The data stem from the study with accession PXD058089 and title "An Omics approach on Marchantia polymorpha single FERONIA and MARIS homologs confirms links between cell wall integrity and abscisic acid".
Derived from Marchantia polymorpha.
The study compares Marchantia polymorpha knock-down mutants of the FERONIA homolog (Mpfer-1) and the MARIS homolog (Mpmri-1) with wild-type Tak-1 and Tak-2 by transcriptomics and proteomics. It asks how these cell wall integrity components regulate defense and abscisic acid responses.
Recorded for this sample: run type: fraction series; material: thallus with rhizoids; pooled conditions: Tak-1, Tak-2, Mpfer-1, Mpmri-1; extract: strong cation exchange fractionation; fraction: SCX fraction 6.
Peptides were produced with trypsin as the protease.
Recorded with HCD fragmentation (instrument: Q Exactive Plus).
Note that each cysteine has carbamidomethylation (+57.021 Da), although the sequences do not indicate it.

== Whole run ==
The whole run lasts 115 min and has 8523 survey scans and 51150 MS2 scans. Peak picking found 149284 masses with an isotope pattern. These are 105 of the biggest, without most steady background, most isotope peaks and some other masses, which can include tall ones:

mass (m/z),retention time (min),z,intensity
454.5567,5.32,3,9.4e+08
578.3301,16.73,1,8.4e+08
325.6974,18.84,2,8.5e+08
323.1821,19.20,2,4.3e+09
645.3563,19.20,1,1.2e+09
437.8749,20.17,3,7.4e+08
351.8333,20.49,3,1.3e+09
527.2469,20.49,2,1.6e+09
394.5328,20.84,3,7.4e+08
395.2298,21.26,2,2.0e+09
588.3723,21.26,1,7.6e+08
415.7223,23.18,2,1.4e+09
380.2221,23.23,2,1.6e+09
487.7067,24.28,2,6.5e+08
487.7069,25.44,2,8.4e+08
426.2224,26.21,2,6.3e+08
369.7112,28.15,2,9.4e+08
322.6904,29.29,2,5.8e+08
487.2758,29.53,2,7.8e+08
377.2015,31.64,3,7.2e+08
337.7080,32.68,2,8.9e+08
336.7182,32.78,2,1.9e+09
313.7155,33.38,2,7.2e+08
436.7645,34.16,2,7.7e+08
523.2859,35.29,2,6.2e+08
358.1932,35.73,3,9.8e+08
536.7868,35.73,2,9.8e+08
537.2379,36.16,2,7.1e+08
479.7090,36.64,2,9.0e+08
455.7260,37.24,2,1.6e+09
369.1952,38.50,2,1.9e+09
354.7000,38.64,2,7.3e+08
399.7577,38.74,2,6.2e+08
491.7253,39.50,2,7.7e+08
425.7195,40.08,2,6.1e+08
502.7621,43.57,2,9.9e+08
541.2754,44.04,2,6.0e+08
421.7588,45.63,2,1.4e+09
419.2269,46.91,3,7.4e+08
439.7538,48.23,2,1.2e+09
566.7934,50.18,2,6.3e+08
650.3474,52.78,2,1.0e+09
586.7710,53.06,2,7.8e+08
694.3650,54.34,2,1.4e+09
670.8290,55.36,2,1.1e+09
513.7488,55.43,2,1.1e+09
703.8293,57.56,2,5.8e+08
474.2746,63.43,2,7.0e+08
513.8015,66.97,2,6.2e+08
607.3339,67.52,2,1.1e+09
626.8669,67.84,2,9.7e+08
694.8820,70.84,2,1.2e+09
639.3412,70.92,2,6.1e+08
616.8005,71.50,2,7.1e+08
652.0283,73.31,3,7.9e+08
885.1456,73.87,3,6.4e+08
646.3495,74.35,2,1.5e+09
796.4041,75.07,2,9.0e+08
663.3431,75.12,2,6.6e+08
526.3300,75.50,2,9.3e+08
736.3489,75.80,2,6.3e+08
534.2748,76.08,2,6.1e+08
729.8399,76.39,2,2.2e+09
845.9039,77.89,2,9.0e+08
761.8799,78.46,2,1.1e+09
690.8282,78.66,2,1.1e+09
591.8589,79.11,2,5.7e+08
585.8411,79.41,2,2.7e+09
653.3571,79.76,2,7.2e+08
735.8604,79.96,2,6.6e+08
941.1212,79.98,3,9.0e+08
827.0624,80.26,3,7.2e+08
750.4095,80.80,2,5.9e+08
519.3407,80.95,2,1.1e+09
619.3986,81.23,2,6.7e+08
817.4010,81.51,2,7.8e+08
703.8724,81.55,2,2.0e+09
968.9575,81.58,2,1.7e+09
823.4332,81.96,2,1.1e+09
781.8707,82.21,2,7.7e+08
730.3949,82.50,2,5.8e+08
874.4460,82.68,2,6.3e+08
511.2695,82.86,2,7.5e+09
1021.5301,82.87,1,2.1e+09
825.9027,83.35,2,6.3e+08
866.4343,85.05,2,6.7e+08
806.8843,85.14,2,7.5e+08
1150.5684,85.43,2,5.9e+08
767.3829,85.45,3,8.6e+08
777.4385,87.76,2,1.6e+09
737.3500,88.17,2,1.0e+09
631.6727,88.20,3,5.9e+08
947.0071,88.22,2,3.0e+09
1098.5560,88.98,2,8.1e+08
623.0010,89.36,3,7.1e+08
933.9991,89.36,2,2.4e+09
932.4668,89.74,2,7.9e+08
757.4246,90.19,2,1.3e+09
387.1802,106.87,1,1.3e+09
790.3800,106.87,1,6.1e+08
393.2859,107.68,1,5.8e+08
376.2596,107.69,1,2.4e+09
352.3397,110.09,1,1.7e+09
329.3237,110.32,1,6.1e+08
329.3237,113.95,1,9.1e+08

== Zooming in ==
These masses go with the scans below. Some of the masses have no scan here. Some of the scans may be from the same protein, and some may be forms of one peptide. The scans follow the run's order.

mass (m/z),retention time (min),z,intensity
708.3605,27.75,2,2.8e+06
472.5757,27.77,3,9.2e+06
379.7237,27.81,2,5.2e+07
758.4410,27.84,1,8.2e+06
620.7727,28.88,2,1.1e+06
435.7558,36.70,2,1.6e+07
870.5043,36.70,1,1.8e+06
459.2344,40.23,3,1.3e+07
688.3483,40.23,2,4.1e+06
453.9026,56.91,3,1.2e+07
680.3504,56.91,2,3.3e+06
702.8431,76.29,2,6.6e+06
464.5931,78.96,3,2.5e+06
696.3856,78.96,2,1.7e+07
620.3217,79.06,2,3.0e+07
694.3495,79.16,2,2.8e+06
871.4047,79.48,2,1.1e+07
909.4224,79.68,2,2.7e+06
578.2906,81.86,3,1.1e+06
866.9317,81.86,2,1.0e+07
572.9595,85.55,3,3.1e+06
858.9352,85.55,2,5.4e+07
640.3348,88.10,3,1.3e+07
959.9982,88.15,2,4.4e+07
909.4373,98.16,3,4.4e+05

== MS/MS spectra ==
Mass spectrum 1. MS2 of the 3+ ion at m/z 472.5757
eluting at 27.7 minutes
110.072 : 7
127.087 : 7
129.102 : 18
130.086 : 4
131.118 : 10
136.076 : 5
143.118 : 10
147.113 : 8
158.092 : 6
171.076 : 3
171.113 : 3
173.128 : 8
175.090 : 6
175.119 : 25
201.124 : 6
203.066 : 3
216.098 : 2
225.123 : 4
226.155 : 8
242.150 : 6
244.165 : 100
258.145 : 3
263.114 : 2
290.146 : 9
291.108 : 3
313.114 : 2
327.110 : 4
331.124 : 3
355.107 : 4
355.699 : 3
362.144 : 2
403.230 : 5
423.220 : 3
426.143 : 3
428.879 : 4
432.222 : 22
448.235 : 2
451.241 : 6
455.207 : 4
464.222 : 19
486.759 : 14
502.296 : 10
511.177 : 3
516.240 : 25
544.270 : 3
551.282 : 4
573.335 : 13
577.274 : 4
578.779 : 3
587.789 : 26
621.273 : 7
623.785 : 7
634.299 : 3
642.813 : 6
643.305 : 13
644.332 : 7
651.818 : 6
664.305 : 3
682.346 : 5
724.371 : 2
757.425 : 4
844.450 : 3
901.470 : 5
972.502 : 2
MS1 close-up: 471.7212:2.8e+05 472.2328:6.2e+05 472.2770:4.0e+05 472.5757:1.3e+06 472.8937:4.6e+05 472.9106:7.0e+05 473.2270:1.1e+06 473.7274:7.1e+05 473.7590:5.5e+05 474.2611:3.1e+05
Assignments: 175.119 y1 | 290.146 y2 | 516.240 y4 | 644.332 y5 | 757.425 y6 | 844.450 y7 | 901.470 y8 | 451.241 y8^2+ | 972.502 y9 | 486.759 y9^2+ | 544.270 y10^2+ | 587.789 y11^2+ | 651.818 y12^2+ | 242.150 b2 | 158.092 y1-17 | 578.779 y11-18^2+ | 642.813 y12-18^2+ | 643.305 y12-17^2+ | 225.123 b2-17 | 216.098 int. AGS | 258.145 int. GSL | 313.114 int. QSD-18 | 331.124 int. QSD
Best match: IQSDAGSLKPEDR (almost certain)
From: Exportin-1/Importin-beta-like domain-containing protein (AXG93_812s1210, A0A176W0B0)

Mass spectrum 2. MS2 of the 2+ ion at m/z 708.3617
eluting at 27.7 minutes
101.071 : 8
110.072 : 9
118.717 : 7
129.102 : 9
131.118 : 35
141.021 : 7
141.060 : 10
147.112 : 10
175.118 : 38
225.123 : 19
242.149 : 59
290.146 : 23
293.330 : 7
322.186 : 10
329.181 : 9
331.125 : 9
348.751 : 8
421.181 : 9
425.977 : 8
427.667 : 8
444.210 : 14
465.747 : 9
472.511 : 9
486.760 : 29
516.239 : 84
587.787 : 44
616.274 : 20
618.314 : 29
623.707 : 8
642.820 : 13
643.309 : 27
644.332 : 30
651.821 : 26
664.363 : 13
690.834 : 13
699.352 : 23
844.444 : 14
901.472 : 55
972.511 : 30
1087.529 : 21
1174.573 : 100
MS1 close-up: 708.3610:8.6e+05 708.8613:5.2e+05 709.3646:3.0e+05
The same neutral mass as scan 1, at another charge and at about the same time. Shared peaks include that scan's y4, y5, y7, y8, y9, y9^2+, y11^2+ and y12^2+.
Assignments: 175.118 y1 | 290.146 y2 | 516.239 y4 | 644.332 y5 | 844.444 y7 | 901.472 y8 | 972.511 y9 | 486.760 y9^2+ | 1087.529 y10 | 1174.573 y11 | 587.787 y11^2+ | 651.821 y12^2+ | 242.149 b2 | 329.181 b3 | 444.210 b4 | 642.820 y12-18^2+ | 643.309 y12-17^2+ | 225.123 b2-17 | 699.352 precursor-18^2+ | 331.125 int. QSD | 101.071 imm. Q
Best match: IQSDAGSLKPEDR (almost certain)
From: Exportin-1/Importin-beta-like domain-containing protein (AXG93_812s1210, A0A176W0B0)

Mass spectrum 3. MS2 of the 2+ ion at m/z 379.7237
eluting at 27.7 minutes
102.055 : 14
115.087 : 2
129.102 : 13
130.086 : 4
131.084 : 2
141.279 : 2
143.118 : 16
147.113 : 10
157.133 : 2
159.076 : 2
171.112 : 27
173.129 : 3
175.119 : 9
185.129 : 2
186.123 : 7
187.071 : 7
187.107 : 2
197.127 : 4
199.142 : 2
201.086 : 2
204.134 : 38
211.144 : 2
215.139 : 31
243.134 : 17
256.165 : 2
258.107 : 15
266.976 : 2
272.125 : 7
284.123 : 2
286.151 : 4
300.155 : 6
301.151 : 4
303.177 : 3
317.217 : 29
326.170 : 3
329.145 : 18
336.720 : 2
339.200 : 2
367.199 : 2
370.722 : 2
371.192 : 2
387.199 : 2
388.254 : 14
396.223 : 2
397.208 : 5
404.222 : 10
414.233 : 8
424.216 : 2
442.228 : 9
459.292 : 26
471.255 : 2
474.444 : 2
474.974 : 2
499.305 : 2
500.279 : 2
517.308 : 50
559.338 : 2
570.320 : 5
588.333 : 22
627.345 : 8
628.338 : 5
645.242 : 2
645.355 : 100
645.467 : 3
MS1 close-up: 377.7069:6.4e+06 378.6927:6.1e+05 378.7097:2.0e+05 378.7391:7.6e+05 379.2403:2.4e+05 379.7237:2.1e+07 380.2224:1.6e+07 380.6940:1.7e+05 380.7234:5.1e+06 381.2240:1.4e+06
Assignments: 147.113 y1 | 204.134 y2 | 317.217 y3 | 388.254 y4 | 459.292 y5 | 588.333 y6 | 645.355 y7 | 171.112 b2 | 300.155 b3 | 371.192 b4 | 442.228 b5 | 129.102 y1-18 | 130.086 y1-17 | 186.123 y2-18 | 187.107 y2-17 | 570.320 y6-18 | 627.345 y7-18 | 424.216 b5-18 | 143.118 a2 | 414.233 a5 | 370.722 precursor-18^2+ | 157.133 int. AL-28 | 159.076 int. GE-28 | 185.129 int. AL | 187.071 int. GE | 201.086 int. EA | 256.165 int. AAL | 258.107 int. GEA | 272.125 int. EAA | 329.145 int. GEAA | 102.055 imm. E
Best match: LGEAALGK (almost certain)
From: Phospho-2-dehydro-3-deoxyheptonate aldolase (AXG93_4346s1040, A0A176WRX1)

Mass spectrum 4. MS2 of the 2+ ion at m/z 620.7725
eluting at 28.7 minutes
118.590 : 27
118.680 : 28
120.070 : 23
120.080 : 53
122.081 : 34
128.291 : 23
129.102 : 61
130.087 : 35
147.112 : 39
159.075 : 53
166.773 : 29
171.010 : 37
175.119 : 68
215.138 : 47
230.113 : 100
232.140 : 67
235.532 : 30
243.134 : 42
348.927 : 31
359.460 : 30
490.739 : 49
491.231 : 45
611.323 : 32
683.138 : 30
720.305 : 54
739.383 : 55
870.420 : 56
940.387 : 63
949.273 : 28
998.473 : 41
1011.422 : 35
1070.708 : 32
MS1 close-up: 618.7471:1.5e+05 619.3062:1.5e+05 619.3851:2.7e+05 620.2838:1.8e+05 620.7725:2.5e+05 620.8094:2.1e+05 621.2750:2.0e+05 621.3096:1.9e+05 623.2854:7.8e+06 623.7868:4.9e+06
Assignments: 175.119 y1 | 232.140 y2 | 720.305 y7 | 940.387 y9 | 1011.422 y10 | 159.075 b2 | 230.113 b3
Best match: TGAAGYMQGDGGR (almost certain)
From: Exportin-1/Importin-beta-like domain-containing protein (AXG93_812s1210, A0A176W0B0)

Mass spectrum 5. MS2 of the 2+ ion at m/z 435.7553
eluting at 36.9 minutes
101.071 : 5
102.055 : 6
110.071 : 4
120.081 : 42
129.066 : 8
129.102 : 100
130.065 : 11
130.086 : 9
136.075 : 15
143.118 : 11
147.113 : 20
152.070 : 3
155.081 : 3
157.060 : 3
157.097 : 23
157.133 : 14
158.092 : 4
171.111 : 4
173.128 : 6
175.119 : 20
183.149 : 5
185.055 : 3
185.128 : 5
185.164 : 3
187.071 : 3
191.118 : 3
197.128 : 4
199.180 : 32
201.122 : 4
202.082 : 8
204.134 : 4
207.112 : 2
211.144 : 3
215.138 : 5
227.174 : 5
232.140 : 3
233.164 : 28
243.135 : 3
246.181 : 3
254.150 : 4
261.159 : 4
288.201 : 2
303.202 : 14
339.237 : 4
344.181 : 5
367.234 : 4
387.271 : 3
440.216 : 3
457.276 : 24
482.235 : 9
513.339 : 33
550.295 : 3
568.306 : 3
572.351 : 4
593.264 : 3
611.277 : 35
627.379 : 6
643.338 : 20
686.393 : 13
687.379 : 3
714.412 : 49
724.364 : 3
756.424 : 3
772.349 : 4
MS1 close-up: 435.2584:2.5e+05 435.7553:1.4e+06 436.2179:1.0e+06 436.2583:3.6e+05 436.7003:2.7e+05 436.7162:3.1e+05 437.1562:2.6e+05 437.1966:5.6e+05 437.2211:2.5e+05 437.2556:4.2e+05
Assignments: 147.113 y1 | 246.181 y2 | 303.202 y3 | 513.339 y5 | 627.379 y6 | 714.412 y7 | 157.097 b2 | 568.306 b6 | 130.086 y1-17 | 550.295 b6-18 | 129.102 a2 | 367.234 int. PIGV
Best match: GVSNPIGVK (almost certain)
From: Phospho-2-dehydro-3-deoxyheptonate aldolase (AXG93_4346s1040, A0A176WRX1)

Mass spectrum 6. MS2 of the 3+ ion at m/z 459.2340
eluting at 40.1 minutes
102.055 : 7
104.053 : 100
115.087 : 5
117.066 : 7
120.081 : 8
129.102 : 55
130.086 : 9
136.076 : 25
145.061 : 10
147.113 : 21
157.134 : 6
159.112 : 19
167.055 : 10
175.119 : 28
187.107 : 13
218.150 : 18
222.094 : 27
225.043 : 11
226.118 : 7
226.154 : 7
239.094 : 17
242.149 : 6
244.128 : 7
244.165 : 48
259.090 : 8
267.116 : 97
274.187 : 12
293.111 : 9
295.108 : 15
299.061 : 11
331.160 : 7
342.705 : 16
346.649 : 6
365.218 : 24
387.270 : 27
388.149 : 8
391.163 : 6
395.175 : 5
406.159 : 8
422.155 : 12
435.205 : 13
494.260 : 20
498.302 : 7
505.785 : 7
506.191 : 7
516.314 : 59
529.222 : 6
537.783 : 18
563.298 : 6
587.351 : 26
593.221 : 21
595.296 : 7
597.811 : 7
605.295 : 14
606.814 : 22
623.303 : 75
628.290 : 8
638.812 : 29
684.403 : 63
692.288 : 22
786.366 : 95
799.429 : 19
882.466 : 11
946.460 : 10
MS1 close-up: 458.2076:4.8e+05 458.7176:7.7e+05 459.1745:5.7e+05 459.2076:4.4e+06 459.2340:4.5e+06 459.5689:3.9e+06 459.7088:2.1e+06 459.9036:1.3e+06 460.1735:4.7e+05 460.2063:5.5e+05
Assignments: 175.119 y1 | 274.187 y2 | 387.270 y3 | 516.314 y4 | 587.351 y5 | 684.403 y6 | 342.705 y6^2+ | 799.429 y7 | 946.460 y8 | 537.783 y9^2+ | 595.296 y10^2+ | 638.812 y11^2+ | 187.107 b2 | 692.288 b6 | 346.649 b6^2+ | 395.175 b7^2+ | 498.302 y4-18 | 882.466 y8-64 | 505.785 y9-64^2+ | 563.298 y10-64^2+ | 606.814 y11-64^2+ | 628.290 b6-64 | 159.112 a2 | 331.160 int. SDK | 391.163 int. DKM[+15.9949] | 506.191 int. DKM[+15.9949]D | 102.055 imm. E | 104.053 imm. M
Best match: VSDKM[+15.9949]DPAELVR (almost certain)
From: Phospho-2-dehydro-3-deoxyheptonate aldolase (AXG93_4346s1040, A0A176WRX1)
Likely interfering peptide: MYEEFAK, 2+, precursor 459.21. Ions: 147.113 y1 | 218.150 y2 | 295.108 b2 | 365.218 y3 | 494.260 y4 | 623.303 y5 | 786.366 y6

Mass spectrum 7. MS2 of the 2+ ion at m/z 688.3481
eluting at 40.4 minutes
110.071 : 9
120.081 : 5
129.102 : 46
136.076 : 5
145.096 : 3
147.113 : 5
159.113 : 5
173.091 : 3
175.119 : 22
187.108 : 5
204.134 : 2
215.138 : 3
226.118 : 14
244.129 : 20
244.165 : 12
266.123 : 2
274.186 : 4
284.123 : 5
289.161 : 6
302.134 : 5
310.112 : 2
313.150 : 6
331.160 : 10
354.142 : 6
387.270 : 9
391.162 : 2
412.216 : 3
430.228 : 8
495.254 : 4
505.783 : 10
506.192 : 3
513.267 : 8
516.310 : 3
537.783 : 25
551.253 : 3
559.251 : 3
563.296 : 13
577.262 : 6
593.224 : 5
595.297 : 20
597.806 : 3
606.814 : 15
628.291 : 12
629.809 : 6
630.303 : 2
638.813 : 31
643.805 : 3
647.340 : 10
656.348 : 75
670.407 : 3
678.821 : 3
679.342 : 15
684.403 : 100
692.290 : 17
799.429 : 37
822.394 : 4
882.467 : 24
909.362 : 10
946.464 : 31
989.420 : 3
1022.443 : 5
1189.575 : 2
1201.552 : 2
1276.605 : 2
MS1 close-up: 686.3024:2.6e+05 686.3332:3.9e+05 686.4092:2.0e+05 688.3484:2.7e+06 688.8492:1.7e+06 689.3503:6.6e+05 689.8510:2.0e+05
The same neutral mass as scan 6, at another charge and at about the same time. Shared peaks include that scan's y3, y4, y6, y7, y8, y9^2+, y10^2+ and y11^2+.
Assignments: 175.119 y1 | 274.186 y2 | 387.270 y3 | 516.310 y4 | 684.403 y6 | 799.429 y7 | 946.464 y8 | 537.783 y9^2+ | 1189.575 y10 | 595.297 y10^2+ | 638.813 y11^2+ | 187.108 b2 | 302.134 b3 | 430.228 b4 | 577.262 b5 | 692.290 b6 | 989.420 b9 | 882.467 y8-64 | 505.783 y9-64^2+ | 563.296 y10-64^2+ | 606.814 y11-64^2+ | 629.809 y11-18^2+ | 630.303 y11-17^2+ | 284.123 b3-18 | 412.216 b4-18 | 513.267 b5-64 | 559.251 b5-18 | 628.291 b6-64 | 159.113 a2 | 656.348 precursor-64^2+ | 679.342 precursor-18^2+ | 244.129 int. DK | 313.150 int. SDK-18 | 331.160 int. SDK | 391.162 int. DKM[+15.9949] | 506.192 int. DKM[+15.9949]D
Best match: VSDKM[+15.9949]DPAELVR (almost certain)
From: Phospho-2-dehydro-3-deoxyheptonate aldolase (AXG93_4346s1040, A0A176WRX1)

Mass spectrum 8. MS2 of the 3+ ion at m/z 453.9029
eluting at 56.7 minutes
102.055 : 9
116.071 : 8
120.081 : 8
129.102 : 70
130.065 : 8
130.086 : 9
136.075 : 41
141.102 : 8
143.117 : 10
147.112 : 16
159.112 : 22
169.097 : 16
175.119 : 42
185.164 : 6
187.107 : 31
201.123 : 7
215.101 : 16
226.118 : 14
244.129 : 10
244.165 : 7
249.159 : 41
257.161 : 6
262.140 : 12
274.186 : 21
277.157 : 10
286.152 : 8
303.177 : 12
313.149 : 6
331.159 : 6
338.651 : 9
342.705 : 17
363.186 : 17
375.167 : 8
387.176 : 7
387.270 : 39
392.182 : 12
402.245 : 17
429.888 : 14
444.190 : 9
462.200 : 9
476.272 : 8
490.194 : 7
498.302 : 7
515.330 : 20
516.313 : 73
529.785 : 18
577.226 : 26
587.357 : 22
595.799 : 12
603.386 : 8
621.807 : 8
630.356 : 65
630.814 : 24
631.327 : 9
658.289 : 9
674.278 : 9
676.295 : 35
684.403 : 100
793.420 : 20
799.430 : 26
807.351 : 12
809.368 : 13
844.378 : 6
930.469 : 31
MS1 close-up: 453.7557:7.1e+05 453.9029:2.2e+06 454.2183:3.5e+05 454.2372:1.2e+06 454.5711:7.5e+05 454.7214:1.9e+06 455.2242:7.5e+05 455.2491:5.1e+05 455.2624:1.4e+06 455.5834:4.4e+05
Compared with scan 6, the neutral mass is about 15.99 Da lighter. Recurring here: that scan's b2, y1, y2, y3, y4, y6, y6^2+ and y7. Moved by the same mass, divided by the ion's charge: that scan's b6 to 676.295, b6^2+ to 338.651, b7^2+ to 387.176, y8 to 930.469, y9^2+ to 529.785.
Assignments: 175.119 y1 | 274.186 y2 | 387.270 y3 | 516.313 y4 | 684.403 y6 | 342.705 y6^2+ | 799.430 y7 | 930.469 y8 | 529.785 y9^2+ | 630.814 y11^2+ | 187.107 b2 | 676.295 b6 | 338.651 b6^2+ | 387.176 b7^2+ | 844.378 b8 | 257.161 y2-17 | 498.302 y4-18 | 621.807 y11-18^2+ | 169.097 b2-18 | 658.289 b6-18 | 159.112 a2 | 244.129 int. DK | 313.149 int. SDK-18 | 331.159 int. SDK | 375.167 int. DKM | 462.200 int. SDKM | 490.194 int. DKMD | 102.055 imm. E
Best match: VSDKMDPAELVR (almost certain)
From: Phospho-2-dehydro-3-deoxyheptonate aldolase (AXG93_4346s1040, A0A176WRX1)

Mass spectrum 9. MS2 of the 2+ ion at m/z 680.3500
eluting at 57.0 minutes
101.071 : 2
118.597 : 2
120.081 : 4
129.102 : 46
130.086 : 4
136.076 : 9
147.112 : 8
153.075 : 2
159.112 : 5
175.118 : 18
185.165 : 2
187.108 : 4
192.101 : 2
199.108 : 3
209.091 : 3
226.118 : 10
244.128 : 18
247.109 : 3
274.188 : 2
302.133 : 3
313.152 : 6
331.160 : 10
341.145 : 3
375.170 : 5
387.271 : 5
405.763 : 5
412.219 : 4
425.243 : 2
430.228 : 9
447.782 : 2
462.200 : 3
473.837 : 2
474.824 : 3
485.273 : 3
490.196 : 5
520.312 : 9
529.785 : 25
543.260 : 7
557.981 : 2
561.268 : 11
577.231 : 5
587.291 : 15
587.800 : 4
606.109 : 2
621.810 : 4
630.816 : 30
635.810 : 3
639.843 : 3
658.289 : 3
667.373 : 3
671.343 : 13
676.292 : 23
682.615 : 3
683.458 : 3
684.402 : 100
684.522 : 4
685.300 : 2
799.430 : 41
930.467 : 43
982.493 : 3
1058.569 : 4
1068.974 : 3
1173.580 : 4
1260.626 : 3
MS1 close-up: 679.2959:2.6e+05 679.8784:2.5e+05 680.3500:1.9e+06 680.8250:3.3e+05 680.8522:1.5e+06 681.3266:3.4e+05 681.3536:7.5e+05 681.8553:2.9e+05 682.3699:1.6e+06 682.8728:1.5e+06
The same neutral mass as scan 8, in a different charge state and at about the same time. Recurring here: that scan's y1, y2, y3, y6, y7, y8, y9^2+ and y11^2+.
Assignments: 175.118 y1 | 274.188 y2 | 387.271 y3 | 684.402 y6 | 799.430 y7 | 930.467 y8 | 1058.569 y9 | 529.785 y9^2+ | 1173.580 y10 | 587.291 y10^2+ | 1260.626 y11 | 630.816 y11^2+ | 187.108 b2 | 302.133 b3 | 430.228 b4 | 561.268 b5 | 676.292 b6 | 667.373 y6-17 | 621.810 y11-18^2+ | 412.219 b4-18 | 543.260 b5-18 | 658.289 b6-18 | 159.112 a2 | 671.343 precursor-18^2+ | 244.128 int. DK | 313.152 int. SDK-18 | 331.160 int. SDK | 375.170 int. DKM | 462.200 int. SDKM | 490.196 int. DKMD
Best match: VSDKMDPAELVR (almost certain)
From: Phospho-2-dehydro-3-deoxyheptonate aldolase (AXG93_4346s1040, A0A176WRX1)

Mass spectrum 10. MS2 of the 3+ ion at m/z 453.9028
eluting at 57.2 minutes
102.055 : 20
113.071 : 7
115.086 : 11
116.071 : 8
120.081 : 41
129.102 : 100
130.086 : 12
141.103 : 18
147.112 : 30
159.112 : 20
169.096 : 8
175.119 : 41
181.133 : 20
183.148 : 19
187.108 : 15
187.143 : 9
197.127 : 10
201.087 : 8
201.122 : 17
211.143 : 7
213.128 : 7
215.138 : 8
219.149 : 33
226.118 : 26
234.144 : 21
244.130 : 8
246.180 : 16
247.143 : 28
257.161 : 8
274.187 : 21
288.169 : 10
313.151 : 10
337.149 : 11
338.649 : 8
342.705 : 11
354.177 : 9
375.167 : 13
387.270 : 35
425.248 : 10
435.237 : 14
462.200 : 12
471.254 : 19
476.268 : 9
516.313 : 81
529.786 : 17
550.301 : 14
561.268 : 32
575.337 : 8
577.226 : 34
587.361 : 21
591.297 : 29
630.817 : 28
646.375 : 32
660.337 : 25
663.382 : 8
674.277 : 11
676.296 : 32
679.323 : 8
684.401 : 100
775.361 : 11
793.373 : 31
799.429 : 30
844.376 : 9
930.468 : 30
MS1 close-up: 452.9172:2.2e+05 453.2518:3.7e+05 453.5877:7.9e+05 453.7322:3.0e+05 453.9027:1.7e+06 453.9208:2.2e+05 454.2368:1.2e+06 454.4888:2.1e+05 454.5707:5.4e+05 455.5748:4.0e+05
Same precursor as scan 8. Recurring here: scan 8's y3, y4, y6, y6^2+, y7, y8, y9^2+ and y11^2+.
Assignments: 175.119 y1 | 274.187 y2 | 387.270 y3 | 516.313 y4 | 684.401 y6 | 342.705 y6^2+ | 799.429 y7 | 930.468 y8 | 529.786 y9^2+ | 630.817 y11^2+ | 187.108 b2 | 561.268 b5 | 676.296 b6 | 338.649 b6^2+ | 257.161 y2-17 | 169.096 b2-18 | 159.112 a2 | 201.087 int. AE | 244.130 int. DK | 375.167 int. DKM | 462.200 int. SDKM | 102.055 imm. E
Best match: VSDKMDPAELVR (almost certain)
From: Phospho-2-dehydro-3-deoxyheptonate aldolase (AXG93_4346s1040, A0A176WRX1)

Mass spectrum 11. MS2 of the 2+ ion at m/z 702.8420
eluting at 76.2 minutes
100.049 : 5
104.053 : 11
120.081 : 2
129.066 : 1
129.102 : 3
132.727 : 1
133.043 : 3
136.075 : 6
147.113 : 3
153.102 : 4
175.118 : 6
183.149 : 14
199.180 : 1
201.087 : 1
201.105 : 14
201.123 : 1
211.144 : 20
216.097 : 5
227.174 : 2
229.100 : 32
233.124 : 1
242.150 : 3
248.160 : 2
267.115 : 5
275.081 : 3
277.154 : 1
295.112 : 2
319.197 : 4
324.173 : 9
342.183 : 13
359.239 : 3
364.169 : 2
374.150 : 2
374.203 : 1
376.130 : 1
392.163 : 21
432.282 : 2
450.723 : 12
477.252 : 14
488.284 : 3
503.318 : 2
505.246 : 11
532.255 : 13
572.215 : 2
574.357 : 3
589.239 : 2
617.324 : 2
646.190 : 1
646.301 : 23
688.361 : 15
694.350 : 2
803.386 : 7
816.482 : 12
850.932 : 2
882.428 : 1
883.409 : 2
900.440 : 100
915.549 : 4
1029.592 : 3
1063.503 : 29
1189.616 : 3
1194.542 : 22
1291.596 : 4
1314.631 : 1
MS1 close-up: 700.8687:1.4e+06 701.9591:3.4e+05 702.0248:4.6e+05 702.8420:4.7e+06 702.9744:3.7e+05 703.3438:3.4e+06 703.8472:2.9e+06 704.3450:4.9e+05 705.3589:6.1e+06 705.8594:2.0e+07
Assignments: 175.118 y1 | 359.239 y3 | 488.284 y4 | 617.324 y5 | 688.361 y6 | 803.386 y7 | 900.440 y8 | 450.723 y8^2+ | 1063.503 y9 | 532.255 y9^2+ | 1194.542 y10 | 1291.596 y11 | 646.301 y11^2+ | 211.144 b2 | 342.183 b3 | 505.246 b4 | 882.428 y8-18 | 883.409 y8-17 | 324.173 b3-18 | 183.149 a2 | 477.252 a4 | 201.087 int. AE | 201.105 int. PM-28 | 229.100 int. PM | 267.115 int. MY-28 | 295.112 int. MY | 392.163 int. PMY | 104.053 imm. M | 136.075 imm. Y
Best match: LPMYPDAEELAR (almost certain)
From: Phospho-2-dehydro-3-deoxyheptonate aldolase (AXG93_4346s1040, A0A176WRX1)

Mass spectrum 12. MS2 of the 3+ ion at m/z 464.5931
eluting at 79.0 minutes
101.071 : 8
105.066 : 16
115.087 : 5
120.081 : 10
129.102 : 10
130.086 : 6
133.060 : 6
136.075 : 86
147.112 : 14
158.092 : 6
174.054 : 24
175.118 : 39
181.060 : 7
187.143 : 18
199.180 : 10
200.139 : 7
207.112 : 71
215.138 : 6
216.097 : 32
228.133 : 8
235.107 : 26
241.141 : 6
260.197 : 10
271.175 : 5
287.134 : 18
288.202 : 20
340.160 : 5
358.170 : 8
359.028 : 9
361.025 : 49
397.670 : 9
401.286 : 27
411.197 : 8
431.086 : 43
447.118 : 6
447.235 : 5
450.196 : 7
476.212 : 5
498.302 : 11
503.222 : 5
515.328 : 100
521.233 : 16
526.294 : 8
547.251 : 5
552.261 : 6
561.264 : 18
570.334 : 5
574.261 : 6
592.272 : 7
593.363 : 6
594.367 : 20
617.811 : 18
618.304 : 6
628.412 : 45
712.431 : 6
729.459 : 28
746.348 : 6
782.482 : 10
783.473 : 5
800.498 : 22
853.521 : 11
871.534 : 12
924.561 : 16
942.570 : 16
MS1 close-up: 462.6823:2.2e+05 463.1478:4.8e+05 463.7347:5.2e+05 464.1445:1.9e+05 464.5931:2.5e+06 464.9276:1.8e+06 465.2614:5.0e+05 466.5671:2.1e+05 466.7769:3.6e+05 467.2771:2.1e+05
Assignments: 175.118 y1 | 288.202 y2 | 401.286 y3 | 515.328 y4 | 628.412 y5 | 729.459 y6 | 800.498 y7 | 871.534 y8 | 942.570 y9 | 235.107 b2 | 450.196 b4 | 521.233 b5 | 592.272 b6 | 158.092 y1-17 | 271.175 y2-17 | 498.302 y4-17 | 712.431 y6-17 | 782.482 y7-18 | 783.473 y7-17 | 853.521 y8-18 | 924.561 y9-18 | 570.334 y11-18^2+ | 503.222 b5-18 | 574.261 b6-18 | 746.348 b8-18 | 207.112 a2 | 187.143 int. TL-28 | 200.139 int. LN-28 | 215.138 int. TL | 216.097 int. SQ | 228.133 int. LN | 287.134 int. SQA | 358.170 int. SQAA | 101.071 imm. Q | 136.075 imm. Y
Best match: AYSQAAATLNLLR (almost certain)
From: Phospho-2-dehydro-3-deoxyheptonate aldolase (AXG93_4346s1040, A0A176WRX1)

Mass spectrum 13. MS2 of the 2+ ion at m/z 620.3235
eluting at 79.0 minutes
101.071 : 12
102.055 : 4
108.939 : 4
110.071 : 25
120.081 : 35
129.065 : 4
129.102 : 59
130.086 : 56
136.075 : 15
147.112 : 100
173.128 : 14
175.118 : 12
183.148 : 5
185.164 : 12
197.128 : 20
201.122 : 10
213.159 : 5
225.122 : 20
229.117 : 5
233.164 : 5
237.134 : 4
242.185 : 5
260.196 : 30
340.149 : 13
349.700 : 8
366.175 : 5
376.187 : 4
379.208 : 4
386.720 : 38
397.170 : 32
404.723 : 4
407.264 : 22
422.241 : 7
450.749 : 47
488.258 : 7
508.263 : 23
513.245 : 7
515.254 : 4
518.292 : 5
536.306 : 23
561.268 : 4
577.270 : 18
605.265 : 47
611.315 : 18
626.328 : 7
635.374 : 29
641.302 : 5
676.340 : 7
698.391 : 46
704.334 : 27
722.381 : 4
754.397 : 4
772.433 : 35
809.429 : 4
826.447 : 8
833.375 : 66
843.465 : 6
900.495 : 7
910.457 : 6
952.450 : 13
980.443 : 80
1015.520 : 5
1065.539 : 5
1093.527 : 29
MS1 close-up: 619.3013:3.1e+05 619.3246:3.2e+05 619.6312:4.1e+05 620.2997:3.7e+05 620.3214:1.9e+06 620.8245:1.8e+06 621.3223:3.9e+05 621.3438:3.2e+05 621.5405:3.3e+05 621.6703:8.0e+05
Assignments: 147.112 y1 | 260.196 y2 | 407.264 y3 | 536.306 y4 | 635.374 y5 | 772.433 y6 | 386.720 y6^2+ | 843.465 y7 | 422.241 y7^2+ | 900.495 y8 | 450.749 y8^2+ | 1015.520 y9 | 508.263 y9^2+ | 225.122 b2 | 340.149 b3 | 397.170 b4 | 605.265 b6 | 704.334 b7 | 833.375 b8 | 980.443 b9 | 1093.527 b10 | 129.102 y1-18 | 130.086 y1-17 | 242.185 y2-18 | 518.292 y4-18 | 826.447 y7-17 | 197.128 a2 | 577.270 a6 | 676.340 a7 | 952.450 a9 | 1065.539 a10 | 611.315 precursor-18^2+ | 129.065 int. GA | 201.122 int. LD-28 | 229.117 int. LD | 237.134 int. HV | 366.175 int. HVE | 376.187 int. VEF | 513.245 int. HVEF | 101.071 imm. Q | 102.055 imm. E | 110.071 imm. H | 120.081 imm. F
Best match: [-17.0265]-QLDGAHVEFLK (almost certain)
From: Phospho-2-dehydro-3-deoxyheptonate aldolase (AXG93_4346s1040, A0A176WRX1)

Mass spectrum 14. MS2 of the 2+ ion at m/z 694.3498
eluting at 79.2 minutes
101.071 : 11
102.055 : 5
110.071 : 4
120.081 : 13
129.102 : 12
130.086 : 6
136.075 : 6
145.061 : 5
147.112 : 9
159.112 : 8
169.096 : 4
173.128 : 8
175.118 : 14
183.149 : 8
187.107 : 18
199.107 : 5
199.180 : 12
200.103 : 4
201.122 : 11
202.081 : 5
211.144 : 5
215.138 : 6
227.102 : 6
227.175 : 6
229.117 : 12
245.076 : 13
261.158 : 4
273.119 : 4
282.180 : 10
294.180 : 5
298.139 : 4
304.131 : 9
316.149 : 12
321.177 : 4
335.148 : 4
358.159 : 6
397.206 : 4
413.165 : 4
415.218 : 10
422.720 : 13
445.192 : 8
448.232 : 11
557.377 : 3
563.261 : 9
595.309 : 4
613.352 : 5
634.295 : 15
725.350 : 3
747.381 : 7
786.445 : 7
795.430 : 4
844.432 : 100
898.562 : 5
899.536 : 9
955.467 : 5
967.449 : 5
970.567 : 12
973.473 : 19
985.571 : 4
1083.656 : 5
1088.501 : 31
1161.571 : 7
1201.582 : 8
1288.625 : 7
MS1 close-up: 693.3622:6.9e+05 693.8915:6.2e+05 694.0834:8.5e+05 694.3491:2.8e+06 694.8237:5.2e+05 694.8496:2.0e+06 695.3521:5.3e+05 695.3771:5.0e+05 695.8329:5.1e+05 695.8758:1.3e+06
Assignments: 175.118 y1 | 335.148 y2 | 448.232 y3 | 563.261 y4 | 634.295 y5 | 747.381 y6 | 844.432 y7 | 422.720 y7^2+ | 973.473 y8 | 1088.501 y9 | 1201.582 y10 | 1288.625 y11 | 187.107 b2 | 415.218 b4 | 955.467 y8-18 | 169.096 b2-18 | 282.180 b3-18 | 397.206 b4-18 | 159.112 a2 | 173.128 int. SL-28 | 183.149 int. PL-28 | 199.107 int. EP-28 | 201.122 int. SL | 211.144 int. PL | 227.102 int. EP | 229.117 int. LD | 245.076 int. DE | 298.139 int. SLD-18 | 316.149 int. SLD | 358.159 int. LDE | 445.192 int. SLDE | 102.055 imm. E
Best match: VSLDEPLADICR (almost certain)
From: Exportin-1/Importin-beta-like domain-containing protein (AXG93_812s1210, A0A176W0B0)

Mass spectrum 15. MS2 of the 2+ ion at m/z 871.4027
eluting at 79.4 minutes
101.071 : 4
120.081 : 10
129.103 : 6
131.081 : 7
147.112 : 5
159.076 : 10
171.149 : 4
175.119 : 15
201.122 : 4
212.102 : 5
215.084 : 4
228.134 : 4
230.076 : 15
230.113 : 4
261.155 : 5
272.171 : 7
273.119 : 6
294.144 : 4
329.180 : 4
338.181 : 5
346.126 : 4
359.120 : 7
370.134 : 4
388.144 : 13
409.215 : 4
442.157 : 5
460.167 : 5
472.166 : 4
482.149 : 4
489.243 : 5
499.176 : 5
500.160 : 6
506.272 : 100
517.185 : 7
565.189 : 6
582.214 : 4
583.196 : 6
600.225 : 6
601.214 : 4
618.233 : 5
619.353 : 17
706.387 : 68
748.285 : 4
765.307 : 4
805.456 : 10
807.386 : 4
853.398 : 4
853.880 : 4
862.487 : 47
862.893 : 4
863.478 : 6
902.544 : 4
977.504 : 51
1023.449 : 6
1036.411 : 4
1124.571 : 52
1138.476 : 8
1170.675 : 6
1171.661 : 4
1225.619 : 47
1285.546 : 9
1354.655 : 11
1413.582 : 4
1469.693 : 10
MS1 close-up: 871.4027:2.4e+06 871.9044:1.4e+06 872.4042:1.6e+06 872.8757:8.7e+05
Assignments: 175.119 y1 | 338.181 y2 | 409.215 y3 | 506.272 y4 | 619.353 y5 | 706.387 y6 | 805.456 y7 | 862.487 y8 | 977.504 y9 | 1124.571 y10 | 1225.619 y11 | 1354.655 y12 | 1469.693 y13 | 159.076 b2 | 273.119 b3 | 388.144 b4 | 517.185 b5 | 618.233 b6 | 765.307 b7 | 1036.411 b10 | 489.243 y4-17 | 370.134 b4-18 | 499.176 b5-18 | 500.160 b5-17 | 600.225 b6-18 | 601.214 b6-17 | 748.285 b7-17 | 131.081 a2 | 862.893 precursor-17^2+ | 201.122 int. SL | 230.076 int. ND | 346.126 int. DET | 359.120 int. NDE | 460.167 int. NDET | 120.081 imm. F
Best match: SANDETFDGVSLPAYR (almost certain)
From: Phospho-2-dehydro-3-deoxyheptonate aldolase (AXG93_4346s1040, A0A176WRX1)

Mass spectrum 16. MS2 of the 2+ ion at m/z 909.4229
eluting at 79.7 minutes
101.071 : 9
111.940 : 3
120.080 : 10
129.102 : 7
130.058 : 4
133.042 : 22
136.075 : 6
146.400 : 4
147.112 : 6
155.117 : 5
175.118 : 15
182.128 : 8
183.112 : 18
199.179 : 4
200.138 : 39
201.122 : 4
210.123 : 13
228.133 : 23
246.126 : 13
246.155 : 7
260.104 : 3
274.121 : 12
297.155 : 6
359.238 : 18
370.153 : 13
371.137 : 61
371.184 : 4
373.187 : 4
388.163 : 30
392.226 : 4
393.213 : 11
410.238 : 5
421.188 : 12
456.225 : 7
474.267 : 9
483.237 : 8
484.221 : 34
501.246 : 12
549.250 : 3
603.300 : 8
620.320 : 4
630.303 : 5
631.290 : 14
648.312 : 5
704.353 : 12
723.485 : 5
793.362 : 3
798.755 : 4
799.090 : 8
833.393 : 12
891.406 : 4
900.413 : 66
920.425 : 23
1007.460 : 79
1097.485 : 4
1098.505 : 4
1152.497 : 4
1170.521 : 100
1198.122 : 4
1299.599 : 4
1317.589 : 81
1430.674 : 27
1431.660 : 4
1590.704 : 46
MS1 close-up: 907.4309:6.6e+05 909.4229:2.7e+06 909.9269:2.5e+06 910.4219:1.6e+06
Assignments: 175.118 y1 | 246.155 y2 | 359.238 y3 | 474.267 y4 | 603.300 y5 | 704.353 y6 | 833.393 y7 | 920.425 y8 | 1007.460 y9 | 1170.521 y10 | 1317.589 y11 | 1430.674 y12 | 1590.704 y13 | 228.133 b2 | 388.163 b3 | 501.246 b4 | 648.312 b5 | 210.123 b2-18 | 370.153 b3-18 | 371.137 b3-17 | 483.237 b4-18 | 484.221 b4-17 | 630.303 b5-18 | 631.290 b5-17 | 793.362 b6-18 | 101.071 a1 | 200.138 a2 | 620.320 a5 | 900.413 precursor-18^2+ | 246.126 int. CL-28 | 260.104 int. VC | 274.121 int. CL | 373.187 int. VCL | 421.188 int. CLF | 120.080 imm. F | 133.042 imm. C(cam) | 136.075 imm. Y
Best match: QVCLFYSSETEDLAR (almost certain)
From: ribose-phosphate diphosphokinase (Mp_6g01710, A0AAF6BMI0)

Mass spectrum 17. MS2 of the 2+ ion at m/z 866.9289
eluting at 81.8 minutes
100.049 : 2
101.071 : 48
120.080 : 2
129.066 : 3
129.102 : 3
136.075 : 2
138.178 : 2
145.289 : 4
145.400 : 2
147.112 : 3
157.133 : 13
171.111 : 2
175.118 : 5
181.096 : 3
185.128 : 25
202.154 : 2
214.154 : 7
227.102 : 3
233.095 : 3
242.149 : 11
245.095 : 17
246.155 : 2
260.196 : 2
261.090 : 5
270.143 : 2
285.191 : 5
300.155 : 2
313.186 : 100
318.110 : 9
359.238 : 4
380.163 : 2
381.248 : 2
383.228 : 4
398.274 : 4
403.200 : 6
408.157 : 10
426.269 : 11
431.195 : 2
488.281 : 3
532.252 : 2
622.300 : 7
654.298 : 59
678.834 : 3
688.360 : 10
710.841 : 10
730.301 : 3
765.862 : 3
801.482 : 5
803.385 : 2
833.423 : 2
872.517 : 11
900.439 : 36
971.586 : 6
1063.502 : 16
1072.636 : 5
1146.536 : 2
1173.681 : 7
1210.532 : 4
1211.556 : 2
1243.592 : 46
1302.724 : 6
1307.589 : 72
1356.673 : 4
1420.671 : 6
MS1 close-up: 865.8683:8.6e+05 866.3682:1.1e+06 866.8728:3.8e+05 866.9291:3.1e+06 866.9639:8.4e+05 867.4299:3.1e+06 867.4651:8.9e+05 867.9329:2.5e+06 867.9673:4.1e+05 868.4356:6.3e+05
Against scan 11, the neutral mass is about 328.17 Da heavier. Shared peaks include that scan's y1, y3, y4, y6, y7, y8, y9 and y9^2+. Shifted by that mass: that scan's b4 to 833.423 (b7 here).
Assignments: 175.118 y1 | 246.155 y2 | 359.238 y3 | 488.281 y4 | 688.360 y6 | 803.385 y7 | 900.439 y8 | 1063.502 y9 | 532.252 y9^2+ | 1210.532 y10 | 1307.589 y11 | 654.298 y11^2+ | 1420.671 y12 | 710.841 y12^2+ | 185.128 b2 | 313.186 b3 | 426.269 b4 | 833.423 b7 | 1146.536 y10-64 | 1243.592 y11-64 | 622.300 y11-64^2+ | 1356.673 y12-64 | 765.862 y13-18^2+ | 157.133 a2 | 285.191 a3 | 398.274 a4 | 214.154 int. LQ-28 | 242.149 int. LQ | 245.095 int. PM[+15.9949] | 408.157 int. PM[+15.9949]Y | 101.071 imm. Q | 136.075 imm. Y
Best match: ALQLPM[+15.9949]YPDAEELAR (almost certain)
From: Phospho-2-dehydro-3-deoxyheptonate aldolase (AXG93_4346s1040, A0A176WRX1)

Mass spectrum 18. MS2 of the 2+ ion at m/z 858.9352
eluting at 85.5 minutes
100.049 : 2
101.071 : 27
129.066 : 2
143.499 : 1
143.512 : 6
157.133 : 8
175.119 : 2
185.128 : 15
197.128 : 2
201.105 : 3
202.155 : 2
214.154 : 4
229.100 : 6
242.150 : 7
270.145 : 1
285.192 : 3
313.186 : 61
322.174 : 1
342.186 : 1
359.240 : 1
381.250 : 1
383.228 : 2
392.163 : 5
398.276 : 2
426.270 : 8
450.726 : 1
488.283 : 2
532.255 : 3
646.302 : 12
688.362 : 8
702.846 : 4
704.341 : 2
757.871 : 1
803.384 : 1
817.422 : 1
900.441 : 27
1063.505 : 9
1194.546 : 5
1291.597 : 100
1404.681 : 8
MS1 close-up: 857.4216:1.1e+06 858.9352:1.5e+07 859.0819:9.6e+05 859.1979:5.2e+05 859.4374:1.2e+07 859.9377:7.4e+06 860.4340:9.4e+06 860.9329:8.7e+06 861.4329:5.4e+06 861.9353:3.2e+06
Against scan 17, the neutral mass is about 15.99 Da lighter. Recurring here: scan 17's y1, y3, y4, y6, y7, y8, y9 and y9^2+. Shifted by that mass, divided by the ion's charge: scan 17's b7 to 817.422, y10 to 1194.546, y11 to 1291.597, y11^2+ to 646.302, y12 to 1404.681.
Assignments: 175.119 y1 | 359.240 y3 | 488.283 y4 | 688.362 y6 | 803.384 y7 | 900.441 y8 | 450.726 y8^2+ | 1063.505 y9 | 532.255 y9^2+ | 1194.546 y10 | 1291.597 y11 | 646.302 y11^2+ | 1404.681 y12 | 702.846 y12^2+ | 185.128 b2 | 313.186 b3 | 426.270 b4 | 817.422 b7 | 757.871 y13-18^2+ | 157.133 a2 | 285.192 a3 | 398.276 a4 | 201.105 int. PM-28 | 214.154 int. LQ-28 | 229.100 int. PM | 242.150 int. LQ | 342.186 int. LPM | 392.163 int. PMY | 101.071 imm. Q
Best match: ALQLPMYPDAEELAR (almost certain)
From: Phospho-2-dehydro-3-deoxyheptonate aldolase (AXG93_4346s1040, A0A176WRX1)

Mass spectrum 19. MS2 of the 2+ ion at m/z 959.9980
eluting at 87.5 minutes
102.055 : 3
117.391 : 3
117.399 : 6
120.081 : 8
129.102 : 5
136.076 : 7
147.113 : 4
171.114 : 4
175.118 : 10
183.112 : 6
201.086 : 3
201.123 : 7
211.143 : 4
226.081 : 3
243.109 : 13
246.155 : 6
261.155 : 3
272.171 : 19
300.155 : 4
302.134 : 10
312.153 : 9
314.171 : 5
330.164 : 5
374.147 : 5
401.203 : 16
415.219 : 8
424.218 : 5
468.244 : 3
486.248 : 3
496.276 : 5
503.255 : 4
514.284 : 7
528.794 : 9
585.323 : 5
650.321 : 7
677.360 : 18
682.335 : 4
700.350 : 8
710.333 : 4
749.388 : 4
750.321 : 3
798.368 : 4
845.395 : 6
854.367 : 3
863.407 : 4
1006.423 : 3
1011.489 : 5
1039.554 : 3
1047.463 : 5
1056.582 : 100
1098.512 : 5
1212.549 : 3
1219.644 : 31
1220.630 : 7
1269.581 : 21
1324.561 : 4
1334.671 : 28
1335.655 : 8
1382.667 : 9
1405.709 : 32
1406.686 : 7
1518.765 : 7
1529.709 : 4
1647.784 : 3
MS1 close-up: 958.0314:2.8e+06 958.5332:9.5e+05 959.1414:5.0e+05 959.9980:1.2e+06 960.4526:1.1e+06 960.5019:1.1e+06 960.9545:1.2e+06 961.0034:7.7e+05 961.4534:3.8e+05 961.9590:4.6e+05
Assignments: 175.118 y1 | 246.155 y2 | 503.255 y5 | 650.321 y6 | 749.388 y7 | 1056.582 y10 | 528.794 y10^2+ | 1219.644 y11 | 1334.671 y12 | 1405.709 y13 | 201.123 b2 | 330.164 b3 | 401.203 b4 | 514.284 b5 | 585.323 b6 | 700.350 b7 | 863.407 b8 | 1039.554 y10-17 | 183.112 b2-18 | 312.153 b3-18 | 496.276 b5-18 | 682.335 b7-18 | 845.395 b8-18 | 201.086 int. EA | 211.143 int. PL | 300.155 int. LAD | 302.134 int. TEA | 314.171 int. EAL | 415.219 int. TEAL | 102.055 imm. E | 120.081 imm. F | 136.076 imm. Y
Best match: VTEALADYPPLVFAGEAR (almost certain)
From: Phospho-2-dehydro-3-deoxyheptonate aldolase (AXG93_4346s1040, A0A176WRX1)

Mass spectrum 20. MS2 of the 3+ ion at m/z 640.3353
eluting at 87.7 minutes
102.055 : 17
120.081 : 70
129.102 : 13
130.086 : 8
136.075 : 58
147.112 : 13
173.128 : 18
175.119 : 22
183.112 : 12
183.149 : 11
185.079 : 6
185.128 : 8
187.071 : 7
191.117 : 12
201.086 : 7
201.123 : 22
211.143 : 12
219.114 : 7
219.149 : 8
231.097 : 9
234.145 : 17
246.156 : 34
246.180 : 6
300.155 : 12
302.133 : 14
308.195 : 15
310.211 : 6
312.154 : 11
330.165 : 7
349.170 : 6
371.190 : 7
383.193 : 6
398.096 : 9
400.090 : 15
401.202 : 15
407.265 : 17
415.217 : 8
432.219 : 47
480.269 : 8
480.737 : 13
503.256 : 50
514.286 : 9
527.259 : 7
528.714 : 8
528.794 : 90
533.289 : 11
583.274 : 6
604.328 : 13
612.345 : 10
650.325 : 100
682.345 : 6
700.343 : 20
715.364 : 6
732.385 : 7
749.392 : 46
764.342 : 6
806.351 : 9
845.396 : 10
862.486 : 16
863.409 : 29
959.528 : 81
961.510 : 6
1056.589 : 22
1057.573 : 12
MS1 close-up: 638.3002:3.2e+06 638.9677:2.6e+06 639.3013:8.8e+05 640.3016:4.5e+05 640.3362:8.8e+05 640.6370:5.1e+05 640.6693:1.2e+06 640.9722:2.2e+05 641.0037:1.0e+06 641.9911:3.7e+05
Same neutral mass as scan 19, in a different charge state and at about the same time. Shared peaks include scan 19's b8, y1, y2, y5, y6, y7, y10 and y10^2+.
Assignments: 175.119 y1 | 246.156 y2 | 432.219 y4 | 503.256 y5 | 650.325 y6 | 749.392 y7 | 959.528 y9 | 480.269 y9^2+ | 1056.589 y10 | 528.794 y10^2+ | 201.123 b2 | 330.165 b3 | 401.202 b4 | 514.286 b5 | 700.343 b7 | 863.409 b8 | 183.112 b2-18 | 312.154 b3-18 | 383.193 b4-18 | 682.345 b7-18 | 845.396 b8-18 | 173.128 a2 | 183.149 int. PL-28 | 185.128 int. AL | 187.071 int. AD | 191.117 int. FA-28 | 201.086 int. EA | 211.143 int. PL | 219.114 int. FA | 231.097 int. TE | 300.155 int. LAD | 302.133 int. TEA | 308.195 int. PPL | 310.211 int. PLV | 371.190 int. ALAD | 407.265 int. PPLV | 415.217 int. TEAL | 102.055 imm. E | 120.081 imm. F | 136.075 imm. Y
Best match: VTEALADYPPLVFAGEAR (almost certain)
From: Phospho-2-dehydro-3-deoxyheptonate aldolase (AXG93_4346s1040, A0A176WRX1)

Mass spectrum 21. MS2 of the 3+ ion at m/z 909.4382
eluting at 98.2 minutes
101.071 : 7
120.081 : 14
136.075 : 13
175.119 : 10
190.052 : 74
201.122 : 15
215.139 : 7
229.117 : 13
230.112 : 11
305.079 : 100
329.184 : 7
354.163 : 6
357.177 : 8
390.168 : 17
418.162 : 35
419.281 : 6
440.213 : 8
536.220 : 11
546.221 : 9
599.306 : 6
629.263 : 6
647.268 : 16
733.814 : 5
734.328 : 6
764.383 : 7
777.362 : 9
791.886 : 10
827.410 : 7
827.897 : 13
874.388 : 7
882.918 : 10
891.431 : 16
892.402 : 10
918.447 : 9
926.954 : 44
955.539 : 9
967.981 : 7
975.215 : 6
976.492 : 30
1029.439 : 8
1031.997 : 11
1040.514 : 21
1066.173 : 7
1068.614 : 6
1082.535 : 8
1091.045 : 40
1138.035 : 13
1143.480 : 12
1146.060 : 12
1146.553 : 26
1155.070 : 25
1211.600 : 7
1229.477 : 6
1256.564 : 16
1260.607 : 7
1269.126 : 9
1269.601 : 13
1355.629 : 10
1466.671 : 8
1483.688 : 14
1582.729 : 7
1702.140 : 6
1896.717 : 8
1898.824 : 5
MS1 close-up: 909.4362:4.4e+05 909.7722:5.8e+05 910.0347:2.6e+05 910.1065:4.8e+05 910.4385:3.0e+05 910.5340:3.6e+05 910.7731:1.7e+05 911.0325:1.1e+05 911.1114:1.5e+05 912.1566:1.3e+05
Assignments: 175.119 y1 | 536.220 y4 | 777.362 y6 | 892.402 y7 | 1029.439 y8 | 1143.480 y9 | 1256.564 y10 | 1355.629 y11 | 1483.688 y12 | 791.886 y13^2+ | 827.410 y14^2+ | 891.431 y15^2+ | 926.954 y16^2+ | 976.492 y17^2+ | 1040.514 y18^2+ | 1091.045 y19^2+ | 1155.070 y20^2+ | 1211.600 y21^2+ | 1269.126 y22^2+ | 190.052 b1 | 305.079 b2 | 418.162 b3 | 546.221 b4 | 647.268 b5 | 874.388 b7 | 1031.997 b18^2+ | 1466.671 y12-17 | 882.918 y15-17^2+ | 918.447 y16-17^2+ | 967.981 y17-17^2+ | 1082.535 y19-17^2+ | 1146.060 y20-18^2+ | 1146.553 y20-17^2+ | 1260.607 y22-17^2+ | 354.163 b3-64 | 629.263 b5-18 | 390.168 a3 | 201.122 int. DL-28 | 229.117 int. DL | 230.112 int. QT | 357.177 int. DLQ | 101.071 imm. Q
Best match: [+42.0106]-M[+15.9949]DLQTQVAQAVQVLNHDLQSCNR (almost certain)
From: Exportin-1/Importin-beta-like domain-containing protein (AXG93_812s1210, A0A176W0B0)

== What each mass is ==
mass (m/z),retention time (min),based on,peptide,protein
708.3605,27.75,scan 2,IQSDAGSLKPEDR,Exportin-1/Importin-beta-like domain-containing protein (A0A176W0B0)
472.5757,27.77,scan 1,IQSDAGSLKPEDR,Exportin-1/Importin-beta-like domain-containing protein (A0A176W0B0)
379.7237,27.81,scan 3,LGEAALGK,Phospho-2-dehydro-3-deoxyheptonate aldolase (A0A176WRX1)
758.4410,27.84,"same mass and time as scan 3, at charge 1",LGEAALGK,Phospho-2-dehydro-3-deoxyheptonate aldolase (A0A176WRX1)
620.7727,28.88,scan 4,TGAAGYMQGDGGR,Exportin-1/Importin-beta-like domain-containing protein (A0A176W0B0)
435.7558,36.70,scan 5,GVSNPIGVK,Phospho-2-dehydro-3-deoxyheptonate aldolase (A0A176WRX1)
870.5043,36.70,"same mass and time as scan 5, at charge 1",GVSNPIGVK,Phospho-2-dehydro-3-deoxyheptonate aldolase (A0A176WRX1)
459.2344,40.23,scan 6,VSDKM[+15.9949]DPAELVR,Phospho-2-dehydro-3-deoxyheptonate aldolase (A0A176WRX1)
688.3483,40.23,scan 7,VSDKM[+15.9949]DPAELVR,Phospho-2-dehydro-3-deoxyheptonate aldolase (A0A176WRX1)
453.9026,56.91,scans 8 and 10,VSDKMDPAELVR,Phospho-2-dehydro-3-deoxyheptonate aldolase (A0A176WRX1)
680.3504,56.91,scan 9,VSDKMDPAELVR,Phospho-2-dehydro-3-deoxyheptonate aldolase (A0A176WRX1)
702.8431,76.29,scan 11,LPMYPDAEELAR,Phospho-2-dehydro-3-deoxyheptonate aldolase (A0A176WRX1)
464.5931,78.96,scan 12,AYSQAAATLNLLR,Phospho-2-dehydro-3-deoxyheptonate aldolase (A0A176WRX1)
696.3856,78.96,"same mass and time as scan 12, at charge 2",AYSQAAATLNLLR,Phospho-2-dehydro-3-deoxyheptonate aldolase (A0A176WRX1)
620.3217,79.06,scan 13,[-17.0265]-QLDGAHVEFLK,Phospho-2-dehydro-3-deoxyheptonate aldolase (A0A176WRX1)
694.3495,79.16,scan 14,VSLDEPLADICR,Exportin-1/Importin-beta-like domain-containing protein (A0A176W0B0)
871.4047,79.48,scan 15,SANDETFDGVSLPAYR,Phospho-2-dehydro-3-deoxyheptonate aldolase (A0A176WRX1)
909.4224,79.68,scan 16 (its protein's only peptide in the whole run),QVCLFYSSETEDLAR,ribose-phosphate diphosphokinase (A0AAF6BMI0) (rests on one peptide)
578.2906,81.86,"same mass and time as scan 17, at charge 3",ALQLPM[+15.9949]YPDAEELAR,Phospho-2-dehydro-3-deoxyheptonate aldolase (A0A176WRX1)
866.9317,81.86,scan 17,ALQLPM[+15.9949]YPDAEELAR,Phospho-2-dehydro-3-deoxyheptonate aldolase (A0A176WRX1)
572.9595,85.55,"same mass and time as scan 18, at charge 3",ALQLPMYPDAEELAR,Phospho-2-dehydro-3-deoxyheptonate aldolase (A0A176WRX1)
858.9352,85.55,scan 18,ALQLPMYPDAEELAR,Phospho-2-dehydro-3-deoxyheptonate aldolase (A0A176WRX1)
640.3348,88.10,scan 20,VTEALADYPPLVFAGEAR,Phospho-2-dehydro-3-deoxyheptonate aldolase (A0A176WRX1)
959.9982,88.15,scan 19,VTEALADYPPLVFAGEAR,Phospho-2-dehydro-3-deoxyheptonate aldolase (A0A176WRX1)
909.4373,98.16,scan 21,[+42.0106]-M[+15.9949]DLQTQVAQAVQVLNHDLQSCNR,Exportin-1/Importin-beta-like domain-containing protein (A0A176W0B0)

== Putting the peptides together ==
- Scans 1, 2, 4, 14 and 21: 4 peptides of Exportin-1/Importin-beta-like domain-containing protein (AXG93_812s1210, A0A176W0B0). These scans cover residues 1-23, 71-83, 417-428 and 984-996 of its 1019 residues.
- Scans 3, 5, 6, 7, 8, 9, 10, 11, 12, 13, 15, 17, 18, 19 and 20: 9 peptides of Phospho-2-dehydro-3-deoxyheptonate aldolase (AXG93_4346s1040, A0A176WRX1). These scans cover residues 92-124, 130-137, 195-210, 234-246 and 347-378 of its 538 residues.